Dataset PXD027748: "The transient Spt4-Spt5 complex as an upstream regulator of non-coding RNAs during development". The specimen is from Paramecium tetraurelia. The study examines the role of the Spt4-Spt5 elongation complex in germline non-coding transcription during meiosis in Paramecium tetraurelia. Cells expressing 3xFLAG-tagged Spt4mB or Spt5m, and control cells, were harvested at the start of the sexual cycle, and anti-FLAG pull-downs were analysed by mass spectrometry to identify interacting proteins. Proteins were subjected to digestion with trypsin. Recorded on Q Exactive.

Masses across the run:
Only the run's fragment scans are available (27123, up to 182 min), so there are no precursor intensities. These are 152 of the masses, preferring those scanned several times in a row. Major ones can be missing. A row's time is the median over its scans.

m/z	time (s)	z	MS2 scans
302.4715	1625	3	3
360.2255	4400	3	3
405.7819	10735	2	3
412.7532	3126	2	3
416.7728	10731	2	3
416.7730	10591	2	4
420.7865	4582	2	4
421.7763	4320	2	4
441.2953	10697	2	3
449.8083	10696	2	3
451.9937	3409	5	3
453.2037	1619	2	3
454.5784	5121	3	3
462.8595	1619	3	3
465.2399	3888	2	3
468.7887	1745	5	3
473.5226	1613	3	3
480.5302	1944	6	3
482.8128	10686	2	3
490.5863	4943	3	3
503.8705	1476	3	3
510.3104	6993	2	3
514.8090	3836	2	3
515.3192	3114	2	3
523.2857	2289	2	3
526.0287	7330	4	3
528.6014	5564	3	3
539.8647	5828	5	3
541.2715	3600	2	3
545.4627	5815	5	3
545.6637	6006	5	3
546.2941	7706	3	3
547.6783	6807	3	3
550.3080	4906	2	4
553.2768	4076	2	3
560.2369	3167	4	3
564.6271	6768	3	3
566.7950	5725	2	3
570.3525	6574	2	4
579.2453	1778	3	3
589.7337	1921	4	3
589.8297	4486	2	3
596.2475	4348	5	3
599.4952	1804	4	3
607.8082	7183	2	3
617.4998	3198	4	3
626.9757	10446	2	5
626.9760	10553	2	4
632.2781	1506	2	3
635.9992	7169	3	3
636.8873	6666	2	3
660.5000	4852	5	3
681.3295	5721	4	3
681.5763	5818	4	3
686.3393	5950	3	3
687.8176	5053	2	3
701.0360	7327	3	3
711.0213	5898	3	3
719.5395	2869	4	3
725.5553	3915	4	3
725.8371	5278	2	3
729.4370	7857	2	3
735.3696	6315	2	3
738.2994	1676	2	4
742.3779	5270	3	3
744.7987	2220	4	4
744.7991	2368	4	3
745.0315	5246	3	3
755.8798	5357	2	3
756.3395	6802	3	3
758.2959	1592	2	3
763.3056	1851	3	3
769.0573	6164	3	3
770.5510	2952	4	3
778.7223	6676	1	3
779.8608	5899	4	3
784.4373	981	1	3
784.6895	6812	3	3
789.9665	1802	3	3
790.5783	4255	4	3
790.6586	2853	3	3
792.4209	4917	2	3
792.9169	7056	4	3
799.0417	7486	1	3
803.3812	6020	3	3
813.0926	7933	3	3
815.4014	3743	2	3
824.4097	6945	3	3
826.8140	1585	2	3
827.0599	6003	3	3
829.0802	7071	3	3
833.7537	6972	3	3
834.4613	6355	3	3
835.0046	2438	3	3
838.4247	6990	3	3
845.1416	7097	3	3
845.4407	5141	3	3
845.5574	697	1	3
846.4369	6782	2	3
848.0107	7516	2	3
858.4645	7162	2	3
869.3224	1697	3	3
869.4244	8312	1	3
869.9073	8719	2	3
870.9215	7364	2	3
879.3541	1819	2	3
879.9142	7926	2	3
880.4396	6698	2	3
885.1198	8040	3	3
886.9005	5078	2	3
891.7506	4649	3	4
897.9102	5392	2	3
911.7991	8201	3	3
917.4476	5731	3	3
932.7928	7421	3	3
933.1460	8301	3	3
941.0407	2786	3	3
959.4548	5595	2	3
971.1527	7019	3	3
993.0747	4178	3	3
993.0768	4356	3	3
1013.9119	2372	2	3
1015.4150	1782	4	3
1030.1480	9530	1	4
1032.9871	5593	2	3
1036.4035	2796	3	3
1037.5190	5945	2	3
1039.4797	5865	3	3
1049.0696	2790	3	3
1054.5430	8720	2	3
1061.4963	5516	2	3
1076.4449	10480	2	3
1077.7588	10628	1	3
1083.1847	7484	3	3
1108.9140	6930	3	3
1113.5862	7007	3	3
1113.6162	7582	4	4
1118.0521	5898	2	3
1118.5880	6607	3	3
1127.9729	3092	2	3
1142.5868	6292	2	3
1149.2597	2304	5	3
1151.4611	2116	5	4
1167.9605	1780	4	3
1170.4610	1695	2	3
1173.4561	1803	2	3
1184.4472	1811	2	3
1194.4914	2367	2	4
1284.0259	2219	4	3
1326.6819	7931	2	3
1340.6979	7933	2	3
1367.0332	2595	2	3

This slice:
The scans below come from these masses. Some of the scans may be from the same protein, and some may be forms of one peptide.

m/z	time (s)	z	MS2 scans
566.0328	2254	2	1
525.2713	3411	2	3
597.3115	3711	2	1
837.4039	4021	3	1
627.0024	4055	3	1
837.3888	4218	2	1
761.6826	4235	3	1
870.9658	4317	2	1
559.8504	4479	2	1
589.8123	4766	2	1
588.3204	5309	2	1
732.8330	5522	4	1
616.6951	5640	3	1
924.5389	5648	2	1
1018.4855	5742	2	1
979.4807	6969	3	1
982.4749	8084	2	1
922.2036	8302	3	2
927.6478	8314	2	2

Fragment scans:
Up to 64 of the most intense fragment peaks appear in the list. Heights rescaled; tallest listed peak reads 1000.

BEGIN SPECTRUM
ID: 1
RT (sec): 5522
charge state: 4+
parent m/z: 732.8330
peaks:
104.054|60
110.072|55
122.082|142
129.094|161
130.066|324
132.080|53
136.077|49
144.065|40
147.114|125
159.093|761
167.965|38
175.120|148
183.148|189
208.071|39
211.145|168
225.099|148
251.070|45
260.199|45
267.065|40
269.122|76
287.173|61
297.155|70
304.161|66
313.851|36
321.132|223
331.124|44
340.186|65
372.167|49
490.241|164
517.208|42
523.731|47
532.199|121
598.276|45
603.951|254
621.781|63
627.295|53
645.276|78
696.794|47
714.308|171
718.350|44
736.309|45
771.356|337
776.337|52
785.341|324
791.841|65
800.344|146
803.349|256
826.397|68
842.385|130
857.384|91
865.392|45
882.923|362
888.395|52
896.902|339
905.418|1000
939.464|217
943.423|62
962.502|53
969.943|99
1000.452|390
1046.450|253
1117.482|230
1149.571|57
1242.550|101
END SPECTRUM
Top candidate: SHFGCLSAWGAPLENNGGQGTAGSHWER via the M+2 peak
P(correct): 95%
Source protein: EGF-like domain-containing protein (GSPATT00008532001, A0CMN6)
Annotation:
* 905.418 = y17++
* 159.093 = immonium W
* 1000.452 = y9
* 896.902 = y17-NH3++
* 771.356 = y6
* 785.341 = b8-H2O
* 803.349 = b8
* 603.951 = y17+++
* 1046.450 = b10
* 1117.482 = b11
* 183.148 = internal PL-CO
* 714.308 = b7-H2O
* 211.145 = internal PL
* 490.241 = y3
* 175.120 = y1
* 225.099 = b2
* 800.344 = y15++
* 842.385 = y7
* 532.199 = b5
* 1242.550 = y12
* 645.276 = b6
* 304.161 = y2
* 791.841 = y15-NH3++
* 340.186 = internal PLE
* 621.781 = y12++
* 943.423 = y8
* 110.072 = immonium H
* 627.295 = y4
* 372.167 = b3
* 523.731 = b10++

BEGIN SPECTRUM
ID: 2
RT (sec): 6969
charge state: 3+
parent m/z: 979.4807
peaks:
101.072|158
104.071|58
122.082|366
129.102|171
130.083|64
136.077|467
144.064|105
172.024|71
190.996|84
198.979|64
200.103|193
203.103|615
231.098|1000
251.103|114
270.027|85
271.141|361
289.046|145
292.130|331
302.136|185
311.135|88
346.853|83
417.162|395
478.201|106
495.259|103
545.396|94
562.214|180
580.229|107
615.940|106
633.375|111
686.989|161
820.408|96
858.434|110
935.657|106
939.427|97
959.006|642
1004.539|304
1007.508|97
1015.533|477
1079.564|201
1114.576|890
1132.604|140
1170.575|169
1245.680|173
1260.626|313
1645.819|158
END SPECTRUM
Top candidate: TEADYQAQAAQLSDAQLQEEINKLMK
P(correct): 90%
Source protein: AAA+ ATPase domain-containing protein (GSPATT00023663001, A0E5B9)
Annotation:
* 231.098 = b2
* 203.103 = a2
* 1015.533 = y18++
* 136.077 = immonium Y
* 417.162 = b4
* 271.141 = internal AQA
* 292.130 = internal YQ
* 1004.539 = y8
* 1079.564 = y19++
* 200.103 = internal QA
* 302.136 = b3
* 562.214 = b5-H2O
* 1245.680 = y10
* 129.102 = y1-H2O
* 101.072 = immonium Q
* 1132.604 = y9
* 633.375 = y5
* 580.229 = b5

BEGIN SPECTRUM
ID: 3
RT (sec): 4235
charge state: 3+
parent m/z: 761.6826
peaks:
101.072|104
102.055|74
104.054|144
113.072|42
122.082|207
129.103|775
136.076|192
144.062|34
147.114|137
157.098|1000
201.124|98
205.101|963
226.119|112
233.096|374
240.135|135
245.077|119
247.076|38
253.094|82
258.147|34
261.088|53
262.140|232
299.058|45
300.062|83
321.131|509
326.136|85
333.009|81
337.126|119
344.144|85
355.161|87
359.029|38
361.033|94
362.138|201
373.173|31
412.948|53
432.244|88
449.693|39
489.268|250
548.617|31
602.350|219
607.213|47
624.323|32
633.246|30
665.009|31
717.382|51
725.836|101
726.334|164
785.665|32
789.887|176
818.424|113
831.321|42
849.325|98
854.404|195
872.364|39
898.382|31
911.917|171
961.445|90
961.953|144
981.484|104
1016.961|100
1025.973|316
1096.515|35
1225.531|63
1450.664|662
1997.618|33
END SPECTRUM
Top candidate: TMEVDEKPQEDYTDIGGLDK
P(correct): 99%
Source protein: AAA+ ATPase domain-containing protein (GSPATT00023663001, A0E5B9)
Annotation:
* 205.101 = a2
* 129.103 = y1-H2O
* 1450.664 = y13
* 233.096 = b2
* 1025.973 = y18++
* 489.268 = y5
* 262.140 = y2
* 602.350 = y6
* 362.138 = b3
* 854.404 = y15++
* 136.076 = immonium Y
* 789.887 = y14++
* 911.917 = y16++
* 726.334 = y13++ iso1
* 104.054 = immonium M
* 961.953 = y17++ iso1
* 147.114 = y1
* 240.135 = internal EK-H2O
* 245.077 = internal DE
* 818.424 = y8
* 226.119 = internal PQ
* 101.072 = immonium Q
* 981.484 = y9
* 725.836 = y13++
* 1016.961 = y18-H2O++
* 961.445 = y17++
* 432.244 = y4
* 355.161 = internal PQE
* 344.144 = internal EVD
* 326.136 = internal EVD-H2O
* 102.055 = immonium E
* 261.088 = internal ME
* 717.382 = y7
* 1096.515 = y10
* 258.147 = internal EK
* 373.173 = internal DEK
* 633.246 = internal PQEDY

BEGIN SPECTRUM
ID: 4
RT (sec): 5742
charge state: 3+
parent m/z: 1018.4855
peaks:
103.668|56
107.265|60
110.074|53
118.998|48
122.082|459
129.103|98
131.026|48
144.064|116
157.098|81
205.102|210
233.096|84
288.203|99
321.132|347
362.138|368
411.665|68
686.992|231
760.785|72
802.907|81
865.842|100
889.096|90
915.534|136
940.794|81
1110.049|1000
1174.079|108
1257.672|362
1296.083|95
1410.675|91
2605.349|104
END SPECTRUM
Top candidate: TMEVDEKPQEDYTDIGGLDKQIEELR via the M+2 peak
P(correct): 90%
Source protein: AAA+ ATPase domain-containing protein (GSPATT00023663001, A0E5B9)
Annotation:
* 1110.049 = y19++
* 362.138 = b3
* 1257.672 = y11
* 205.102 = a2
* 915.534 = y7
* 1174.079 = y20++
* 288.203 = y2
* 233.096 = b2

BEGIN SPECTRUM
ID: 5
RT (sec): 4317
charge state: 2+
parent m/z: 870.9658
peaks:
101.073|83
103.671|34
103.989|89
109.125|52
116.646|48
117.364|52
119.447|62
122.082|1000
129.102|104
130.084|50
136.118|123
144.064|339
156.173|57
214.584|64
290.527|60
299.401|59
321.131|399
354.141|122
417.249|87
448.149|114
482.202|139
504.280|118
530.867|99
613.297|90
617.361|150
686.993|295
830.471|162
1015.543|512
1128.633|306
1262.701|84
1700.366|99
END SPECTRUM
Top candidate: ENQQLIGQGGVLSGNVK
P(correct): 90%
Source protein: Cilia- and flagella-associated protein 43 (GSPATT00013486001, A0D4S2)
Annotation:
* 1015.543 = y11
* 1128.633 = y12
* 830.471 = y9
* 617.361 = y6
* 482.202 = b4-H2O
* 354.141 = b3-H2O
* 504.280 = y5
* 129.102 = y1-H2O
* 613.297 = b5
* 417.249 = y4
* 130.084 = y1-NH3

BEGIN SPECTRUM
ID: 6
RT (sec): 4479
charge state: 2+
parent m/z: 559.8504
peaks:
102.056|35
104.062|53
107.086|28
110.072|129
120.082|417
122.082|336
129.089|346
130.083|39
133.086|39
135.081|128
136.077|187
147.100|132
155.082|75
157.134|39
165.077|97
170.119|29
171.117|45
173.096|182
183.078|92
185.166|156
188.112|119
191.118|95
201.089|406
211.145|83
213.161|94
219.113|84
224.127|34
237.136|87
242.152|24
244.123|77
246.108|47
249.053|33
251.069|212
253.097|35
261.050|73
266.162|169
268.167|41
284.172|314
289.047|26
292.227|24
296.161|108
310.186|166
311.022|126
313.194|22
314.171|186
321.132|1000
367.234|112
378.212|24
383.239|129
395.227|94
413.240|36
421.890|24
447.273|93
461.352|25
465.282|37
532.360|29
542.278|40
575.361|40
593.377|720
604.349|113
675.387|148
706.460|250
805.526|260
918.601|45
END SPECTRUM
Top candidate: EAIVLPIVHK
P(correct): 99%
Source protein: AAA+ ATPase domain-containing protein (GSPATT00023663001, A0E5B9)
Annotation:
* 593.377 = y5
* 201.089 = b2
* 284.172 = y2
* 805.526 = y7
* 706.460 = y6
* 314.171 = b3
* 266.162 = y2-H2O
* 383.239 = y3
* 110.072 = immonium H
* 296.161 = b3-H2O
* 395.227 = b4-H2O
* 447.273 = internal PIVH
* 183.078 = b2-H2O
* 918.601 = y8
* 413.240 = b4
* 102.056 = a1

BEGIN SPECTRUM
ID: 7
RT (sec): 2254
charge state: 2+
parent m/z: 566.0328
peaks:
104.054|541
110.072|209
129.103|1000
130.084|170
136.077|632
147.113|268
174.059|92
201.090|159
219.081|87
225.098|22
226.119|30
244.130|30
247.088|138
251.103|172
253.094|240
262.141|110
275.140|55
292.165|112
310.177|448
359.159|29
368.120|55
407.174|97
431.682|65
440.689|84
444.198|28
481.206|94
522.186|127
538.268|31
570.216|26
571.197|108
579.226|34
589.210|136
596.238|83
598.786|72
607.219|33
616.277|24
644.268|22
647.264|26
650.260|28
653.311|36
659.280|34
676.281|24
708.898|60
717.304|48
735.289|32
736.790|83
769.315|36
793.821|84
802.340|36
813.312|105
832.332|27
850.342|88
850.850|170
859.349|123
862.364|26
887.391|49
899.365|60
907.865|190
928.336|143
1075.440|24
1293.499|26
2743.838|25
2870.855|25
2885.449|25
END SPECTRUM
Top candidate: unknown

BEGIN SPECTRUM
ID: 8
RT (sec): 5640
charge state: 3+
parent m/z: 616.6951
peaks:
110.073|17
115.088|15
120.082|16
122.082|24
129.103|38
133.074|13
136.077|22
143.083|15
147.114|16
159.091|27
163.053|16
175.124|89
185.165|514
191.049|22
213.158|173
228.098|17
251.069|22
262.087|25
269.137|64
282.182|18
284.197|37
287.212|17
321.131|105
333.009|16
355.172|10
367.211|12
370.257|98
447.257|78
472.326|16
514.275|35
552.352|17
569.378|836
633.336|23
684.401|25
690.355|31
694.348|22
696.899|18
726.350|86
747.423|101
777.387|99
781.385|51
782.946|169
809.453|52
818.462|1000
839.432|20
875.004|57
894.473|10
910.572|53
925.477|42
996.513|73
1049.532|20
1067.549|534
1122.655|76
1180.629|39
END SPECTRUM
Top candidate: VIAATNRPDILDPALLR
P(correct): 99%
Source protein: AAA+ ATPase domain-containing protein (GSPATT00023663001, A0E5B9)
Annotation:
* 818.462 = y15++
* 569.378 = y5
* 185.165 = a2
* 213.158 = b2
* 782.946 = y14++
* 747.423 = y13++
* 1122.655 = y10
* 875.004 = y16++
* 910.572 = y8
* 809.453 = y15-H2O++
* 284.197 = b3
* 684.401 = y6
* 282.182 = internal PAL
* 696.899 = y12++
* 552.352 = y5-NH3
* 472.326 = y4
* 115.088 = internal AA-CO
* 143.083 = internal AA

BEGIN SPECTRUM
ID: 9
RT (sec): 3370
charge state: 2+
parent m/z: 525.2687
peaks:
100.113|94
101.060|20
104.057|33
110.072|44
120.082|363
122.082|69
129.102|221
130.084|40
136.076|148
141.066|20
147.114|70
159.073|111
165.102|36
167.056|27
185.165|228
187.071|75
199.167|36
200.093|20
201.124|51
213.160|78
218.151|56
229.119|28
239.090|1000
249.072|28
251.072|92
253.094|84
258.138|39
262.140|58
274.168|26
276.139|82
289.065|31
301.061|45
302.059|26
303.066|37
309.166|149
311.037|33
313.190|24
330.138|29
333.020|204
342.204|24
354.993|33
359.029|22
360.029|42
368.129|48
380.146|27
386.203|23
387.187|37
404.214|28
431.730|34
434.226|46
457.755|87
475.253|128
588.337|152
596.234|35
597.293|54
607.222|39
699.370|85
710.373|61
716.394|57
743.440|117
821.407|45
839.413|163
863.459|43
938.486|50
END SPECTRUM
Top candidate: DAFQLAQEK
P(correct): 95%
Source protein: AAA+ ATPase domain-containing protein (GSPATT00023663001, A0E5B9)
Annotation:
* 120.082 = immonium F
* 129.102 = y1-H2O
* 588.337 = y5
* 475.253 = y4
* 699.370 = y6-NH3
* 187.071 = b2
* 147.114 = y1
* 716.394 = y6
* 863.459 = y7
* 130.084 = y1-NH3
* 387.187 = y3-NH3
* 404.214 = y3
* 386.203 = y3-H2O

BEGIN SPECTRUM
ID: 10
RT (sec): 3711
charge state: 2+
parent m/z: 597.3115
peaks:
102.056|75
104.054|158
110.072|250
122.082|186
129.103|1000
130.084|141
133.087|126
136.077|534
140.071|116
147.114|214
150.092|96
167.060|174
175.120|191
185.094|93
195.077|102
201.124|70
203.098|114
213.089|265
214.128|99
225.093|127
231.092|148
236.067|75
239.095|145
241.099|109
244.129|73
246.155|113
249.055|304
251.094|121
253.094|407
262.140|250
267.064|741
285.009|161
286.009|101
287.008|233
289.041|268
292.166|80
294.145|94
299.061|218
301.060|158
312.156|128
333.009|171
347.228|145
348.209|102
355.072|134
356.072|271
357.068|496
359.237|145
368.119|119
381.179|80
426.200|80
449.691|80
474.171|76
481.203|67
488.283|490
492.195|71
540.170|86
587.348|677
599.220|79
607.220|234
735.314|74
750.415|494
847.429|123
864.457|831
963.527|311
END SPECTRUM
Top candidate: ETVNYVEIAR
P(correct): 99%
Source protein: AAA+ ATPase domain-containing protein (GSPATT00023663001, A0E5B9)
Annotation:
* 864.457 = y7
* 587.348 = y5
* 136.077 = immonium Y
* 750.415 = y6
* 488.283 = y4
* 963.527 = y8
* 213.089 = b2-H2O
* 175.120 = y1
* 359.237 = y3
* 312.156 = b3-H2O
* 847.429 = y7-NH3
* 246.155 = y2
* 426.200 = b4-H2O
* 102.056 = a1

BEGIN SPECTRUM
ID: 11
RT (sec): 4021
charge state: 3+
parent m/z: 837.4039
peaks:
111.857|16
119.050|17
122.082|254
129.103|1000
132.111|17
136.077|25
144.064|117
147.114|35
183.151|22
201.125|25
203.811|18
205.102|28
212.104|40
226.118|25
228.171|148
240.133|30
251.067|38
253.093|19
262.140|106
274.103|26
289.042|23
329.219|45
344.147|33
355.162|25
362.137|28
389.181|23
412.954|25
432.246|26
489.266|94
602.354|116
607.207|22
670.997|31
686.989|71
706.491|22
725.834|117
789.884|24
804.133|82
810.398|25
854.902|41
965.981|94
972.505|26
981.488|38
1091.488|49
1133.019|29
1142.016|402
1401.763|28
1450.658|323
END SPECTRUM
Relative to scan 3, the neutral mass is about 227.16 Da heavier. Shared peaks include scan 3's y2, y4, y5, y6, y9, y13, y13++ and y14++.
Top candidate: VKTMEVDEKPQEDYTDIGGLDK
P(correct): 90%
Source protein: AAA+ ATPase domain-containing protein (GSPATT00023663001, A0E5B9)
Annotation:
* 129.103 = y1-H2O
* 1142.016 = y20++
* 1450.658 = y13
* 228.171 = b2
* 725.834 = y13++
* 602.354 = y6
* 262.140 = y2
* 489.266 = y5
* 1091.488 = y19++
* 329.219 = b3
* 981.488 = y9
* 147.114 = y1
* 344.147 = internal EVD
* 1133.019 = y20-H2O++
* 362.137 = internal TME
* 432.246 = y4
* 226.118 = internal PQ
* 136.077 = immonium Y
* 355.162 = internal PQE
* 789.884 = y14++

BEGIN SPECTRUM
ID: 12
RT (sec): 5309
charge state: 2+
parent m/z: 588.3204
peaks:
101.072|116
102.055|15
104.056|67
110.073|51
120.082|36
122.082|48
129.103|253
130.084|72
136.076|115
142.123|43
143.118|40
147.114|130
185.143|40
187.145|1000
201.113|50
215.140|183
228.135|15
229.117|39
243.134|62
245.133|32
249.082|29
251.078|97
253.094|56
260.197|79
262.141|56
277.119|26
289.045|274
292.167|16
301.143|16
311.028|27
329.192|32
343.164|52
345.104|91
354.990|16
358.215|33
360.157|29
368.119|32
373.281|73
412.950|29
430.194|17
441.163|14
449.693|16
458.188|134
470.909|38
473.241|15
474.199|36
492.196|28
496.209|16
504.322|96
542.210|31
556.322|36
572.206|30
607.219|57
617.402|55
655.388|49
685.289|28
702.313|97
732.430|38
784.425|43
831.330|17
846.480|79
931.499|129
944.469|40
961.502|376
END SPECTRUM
Top candidate: NLESDIMLLK
P(correct): 90%
Source protein: Uncharacterized protein (GSPATT00023572001, A0E528)
Annotation:
* 129.103 = y1-H2O
* 147.114 = y1
* 931.499 = y8-NH3
* 504.322 = y4
* 260.197 = y2
* 373.281 = y3
* 130.084 = y1-NH3
* 617.402 = y5
* 732.430 = y6
* 542.210 = b5-NH3
* 228.135 = b2
* 102.055 = immonium E

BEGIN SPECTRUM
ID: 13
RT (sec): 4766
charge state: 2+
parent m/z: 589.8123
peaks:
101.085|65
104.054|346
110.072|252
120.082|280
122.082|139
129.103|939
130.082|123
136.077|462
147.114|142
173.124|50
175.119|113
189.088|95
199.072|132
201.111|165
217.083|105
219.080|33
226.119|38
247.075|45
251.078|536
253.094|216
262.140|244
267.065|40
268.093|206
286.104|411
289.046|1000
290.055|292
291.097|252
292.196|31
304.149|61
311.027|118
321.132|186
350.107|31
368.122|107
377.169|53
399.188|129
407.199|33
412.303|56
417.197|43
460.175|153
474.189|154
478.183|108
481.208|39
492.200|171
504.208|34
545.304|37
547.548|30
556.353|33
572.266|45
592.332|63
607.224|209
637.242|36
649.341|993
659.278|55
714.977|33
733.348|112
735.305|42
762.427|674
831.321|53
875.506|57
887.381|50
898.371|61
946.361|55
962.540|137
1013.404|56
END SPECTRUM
Top candidate: DTSLIGGNFVR
P(correct): 99%
Source protein: Uncharacterized protein (GSPATT00036745001, A0CAZ5)
Annotation:
* 649.341 = y6
* 762.427 = y7
* 286.104 = b3-H2O
* 120.082 = immonium F
* 962.540 = y9
* 199.072 = b2-H2O
* 399.188 = b4-H2O
* 175.119 = y1
* 217.083 = b2
* 189.088 = a2
* 875.506 = y8
* 417.197 = b4

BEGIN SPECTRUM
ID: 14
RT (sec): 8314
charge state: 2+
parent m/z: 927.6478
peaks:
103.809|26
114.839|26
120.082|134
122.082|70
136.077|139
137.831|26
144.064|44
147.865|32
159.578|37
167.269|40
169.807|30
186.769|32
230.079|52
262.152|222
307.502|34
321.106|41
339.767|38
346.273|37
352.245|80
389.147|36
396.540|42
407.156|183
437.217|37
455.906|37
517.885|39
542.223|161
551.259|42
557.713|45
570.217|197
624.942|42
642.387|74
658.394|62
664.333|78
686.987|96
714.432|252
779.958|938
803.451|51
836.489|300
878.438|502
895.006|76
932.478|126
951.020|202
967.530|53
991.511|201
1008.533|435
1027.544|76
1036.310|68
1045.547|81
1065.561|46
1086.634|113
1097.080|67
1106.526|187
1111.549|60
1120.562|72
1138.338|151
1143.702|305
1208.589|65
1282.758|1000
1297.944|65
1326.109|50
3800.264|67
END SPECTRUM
Top candidate: not identified

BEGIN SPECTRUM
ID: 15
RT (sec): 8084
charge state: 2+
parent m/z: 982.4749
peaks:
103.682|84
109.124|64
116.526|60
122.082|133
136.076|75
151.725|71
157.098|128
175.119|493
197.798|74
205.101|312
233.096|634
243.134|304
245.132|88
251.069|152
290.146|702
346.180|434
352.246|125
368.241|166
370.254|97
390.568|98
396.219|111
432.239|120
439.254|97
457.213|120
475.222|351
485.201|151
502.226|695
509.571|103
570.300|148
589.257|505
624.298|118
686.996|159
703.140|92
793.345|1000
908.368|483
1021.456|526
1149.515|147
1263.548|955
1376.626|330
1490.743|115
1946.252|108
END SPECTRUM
Top candidate: TMLELLNQLDGFSPDDR
P(correct): 99%
Source protein: AAA+ ATPase domain-containing protein (GSPATT00023663001, A0E5B9)
Annotation:
* 793.345 = y7
* 1263.548 = y11
* 290.146 = y2
* 502.226 = y4
* 233.096 = b2
* 1021.456 = y9
* 589.257 = y5
* 175.119 = y1
* 908.368 = y8
* 346.180 = b3
* 475.222 = b4
* 1376.626 = y12
* 205.101 = a2
* 243.134 = internal LE
* 485.201 = y4-NH3
* 570.300 = b5-H2O
* 1149.515 = y10
* 457.213 = b4-H2O
* 245.132 = internal ML

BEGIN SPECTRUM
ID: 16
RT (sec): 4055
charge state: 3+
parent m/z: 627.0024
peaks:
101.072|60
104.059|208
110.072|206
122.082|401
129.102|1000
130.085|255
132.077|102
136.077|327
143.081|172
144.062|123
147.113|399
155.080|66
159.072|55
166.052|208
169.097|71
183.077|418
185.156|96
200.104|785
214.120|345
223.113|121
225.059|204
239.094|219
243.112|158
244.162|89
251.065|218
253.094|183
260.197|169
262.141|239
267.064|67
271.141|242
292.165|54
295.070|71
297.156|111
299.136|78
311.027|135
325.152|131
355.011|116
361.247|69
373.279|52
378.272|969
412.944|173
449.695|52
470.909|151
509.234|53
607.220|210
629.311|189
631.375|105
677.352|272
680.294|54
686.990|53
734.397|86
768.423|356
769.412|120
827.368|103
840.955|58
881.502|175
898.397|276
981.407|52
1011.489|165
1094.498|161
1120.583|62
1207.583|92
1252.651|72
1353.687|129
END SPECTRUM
Top candidate: AQAAALTDQQLHEEIIK
P(correct): 99%
Source protein: a variant or close relative of AAA+ ATPase domain-containing protein (GSPATT00023663001, A0E5B9)
Annotation:
* 129.102 = y1-H2O
* 200.104 = b2
* 183.077 = b2-NH3
* 147.113 = y1
* 768.423 = y6
* 214.120 = internal AAA
* 677.352 = y11++
* 130.085 = y1-NH3
* 271.141 = b3
* 110.072 = immonium H
* 881.502 = y7
* 260.197 = y2
* 325.152 = b4-NH3
* 1353.687 = y11
* 769.412 = y13++
* 631.375 = y5
* 1252.651 = y10
* 1120.583 = y9-NH3
* 101.072 = immonium Q
* 509.234 = internal LHEE
* 373.279 = y3

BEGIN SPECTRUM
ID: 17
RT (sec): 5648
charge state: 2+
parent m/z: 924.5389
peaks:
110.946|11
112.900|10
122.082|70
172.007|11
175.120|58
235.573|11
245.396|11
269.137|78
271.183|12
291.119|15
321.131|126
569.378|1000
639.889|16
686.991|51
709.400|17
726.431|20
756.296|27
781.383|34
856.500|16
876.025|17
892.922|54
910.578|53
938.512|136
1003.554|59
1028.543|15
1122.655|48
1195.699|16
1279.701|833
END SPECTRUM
Same neutral mass as scan 8, in a different charge state and at about the same time. Shared peaks include that scan's y5, y8 and y10.
Top candidate: VIAATNRPDILDPALLR
P(correct): 90%
Source protein: AAA+ ATPase domain-containing protein (GSPATT00023663001, A0E5B9)
Annotation:
* 569.378 = y5
* 1279.701 = b12
* 938.512 = b9
* 175.120 = y1
* 910.578 = y8
* 1122.655 = y10
* 726.431 = b7
* 709.400 = b7-NH3
* 639.889 = y11++
* 271.183 = y2-NH3

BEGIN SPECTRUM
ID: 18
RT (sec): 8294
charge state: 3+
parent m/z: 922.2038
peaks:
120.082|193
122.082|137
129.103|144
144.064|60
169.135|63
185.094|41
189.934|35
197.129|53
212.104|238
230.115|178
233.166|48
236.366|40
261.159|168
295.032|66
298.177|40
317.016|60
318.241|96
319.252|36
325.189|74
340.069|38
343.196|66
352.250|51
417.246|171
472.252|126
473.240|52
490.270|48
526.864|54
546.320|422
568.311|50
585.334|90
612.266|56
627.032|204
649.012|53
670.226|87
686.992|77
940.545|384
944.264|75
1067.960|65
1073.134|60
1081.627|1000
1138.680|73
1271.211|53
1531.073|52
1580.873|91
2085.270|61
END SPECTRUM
Top candidate: QTIFLPVTGLLNASQLKPAELIGVNK
P(correct): 90%
Source protein: AAA+ ATPase domain-containing protein (GSPATT00023663001, A0E5B9)
Annotation:
* 1081.627 = y21++
* 940.545 = y9
* 212.104 = b2-H2O
* 120.082 = immonium F
* 230.115 = b2
* 417.246 = y4
* 261.159 = y2
* 129.103 = y1-H2O
* 472.252 = b4-H2O
* 585.334 = b5-H2O
* 325.189 = b3-H2O
* 343.196 = b3
* 169.135 = internal PV-CO
* 1073.134 = y21-NH3++
* 197.129 = internal PV
* 473.240 = b4-NH3
* 490.270 = b4
* 298.177 = internal PVT

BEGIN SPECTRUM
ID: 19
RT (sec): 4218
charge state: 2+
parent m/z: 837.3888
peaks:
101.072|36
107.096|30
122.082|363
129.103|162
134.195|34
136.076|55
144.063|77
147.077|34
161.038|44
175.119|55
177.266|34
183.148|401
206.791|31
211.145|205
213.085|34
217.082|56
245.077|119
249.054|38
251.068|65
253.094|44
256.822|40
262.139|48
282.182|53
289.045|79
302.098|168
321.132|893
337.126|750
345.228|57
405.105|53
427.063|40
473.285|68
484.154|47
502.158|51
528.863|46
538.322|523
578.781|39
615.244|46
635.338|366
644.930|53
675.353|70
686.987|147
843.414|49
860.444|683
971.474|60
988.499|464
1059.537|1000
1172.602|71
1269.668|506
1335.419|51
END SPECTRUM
Top candidate: DEGCPIAQGQCVQGLR
P(correct): 99%
Source protein: EGF-like domain-containing protein (GSPATT00008532001, A0CMN6)
Annotation:
* 1059.537 = y10
* 860.444 = y8
* 1269.668 = y12
* 988.499 = y9
* 183.148 = internal PI-CO
* 635.338 = y12++
* 211.145 = internal PI
* 302.098 = b3
* 245.077 = b2
* 1172.602 = y11
* 675.353 = y6
* 473.285 = y4
* 971.474 = y9-NH3
* 345.228 = y3
* 217.082 = a2
* 175.119 = y1
* 405.105 = b4
* 282.182 = internal PIA
* 502.158 = b5
* 843.414 = y8-NH3
* 484.154 = b5-H2O
* 615.244 = b6
* 161.038 = internal GC
* 101.072 = immonium Q

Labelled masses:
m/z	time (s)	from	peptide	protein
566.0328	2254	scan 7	unknown	-
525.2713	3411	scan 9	DAFQLAQEK	AAA+ ATPase domain-containing protein (A0E5B9)
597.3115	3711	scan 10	ETVNYVEIAR	AAA+ ATPase domain-containing protein (A0E5B9)
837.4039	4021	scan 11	VKTMEVDEKPQEDYTDIGGLDK	AAA+ ATPase domain-containing protein (A0E5B9)
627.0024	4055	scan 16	AQAAALTDQQLHEEIIK	a variant or close relative of AAA+ ATPase domain-containing protein (A0E5B9)
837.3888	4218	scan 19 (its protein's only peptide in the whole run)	DEGCPIAQGQCVQGLR	EGF-like domain-containing protein (A0CMN6) (rests on one peptide)
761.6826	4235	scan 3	TMEVDEKPQEDYTDIGGLDK	AAA+ ATPase domain-containing protein (A0E5B9)
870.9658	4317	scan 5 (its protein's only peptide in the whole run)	ENQQLIGQGGVLSGNVK	Cilia- and flagella-associated protein 43 (A0D4S2) (rests on one peptide)
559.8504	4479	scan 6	EAIVLPIVHK	AAA+ ATPase domain-containing protein (A0E5B9)
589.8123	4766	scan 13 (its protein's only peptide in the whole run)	DTSLIGGNFVR	Uncharacterized protein (A0CAZ5) (rests on one peptide)
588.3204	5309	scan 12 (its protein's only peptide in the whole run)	NLESDIMLLK	Uncharacterized protein (A0E528) (rests on one peptide)
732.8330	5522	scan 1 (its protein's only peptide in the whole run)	SHFGCLSAWGAPLENNGGQGTAGSHWER via the M+2 peak	EGF-like domain-containing protein (A0CMN6) (rests on one peptide)
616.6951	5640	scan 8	VIAATNRPDILDPALLR	AAA+ ATPase domain-containing protein (A0E5B9)
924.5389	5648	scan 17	VIAATNRPDILDPALLR	AAA+ ATPase domain-containing protein (A0E5B9)
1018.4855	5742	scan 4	TMEVDEKPQEDYTDIGGLDKQIEELR via the M+2 peak	AAA+ ATPase domain-containing protein (A0E5B9)
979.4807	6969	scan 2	TEADYQAQAAQLSDAQLQEEINKLMK	AAA+ ATPase domain-containing protein (A0E5B9)
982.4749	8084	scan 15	TMLELLNQLDGFSPDDR	AAA+ ATPase domain-containing protein (A0E5B9)
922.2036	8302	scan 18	QTIFLPVTGLLNASQLKPAELIGVNK	AAA+ ATPase domain-containing protein (A0E5B9)
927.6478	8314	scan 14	unknown	-

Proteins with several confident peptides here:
- Scans 1 and 19: 2 peptides of EGF-like domain-containing protein (GSPATT00008532001, A0CMN6). These scans cover residues 289-316 and 363-378 of its 537 residues.
- Scans 2, 3, 4, 6, 8, 9, 10, 11, 15, 16, 17 and 18: 11 peptides of AAA+ ATPase domain-containing protein (GSPATT00023663001, A0E5B9) or of its close relatives.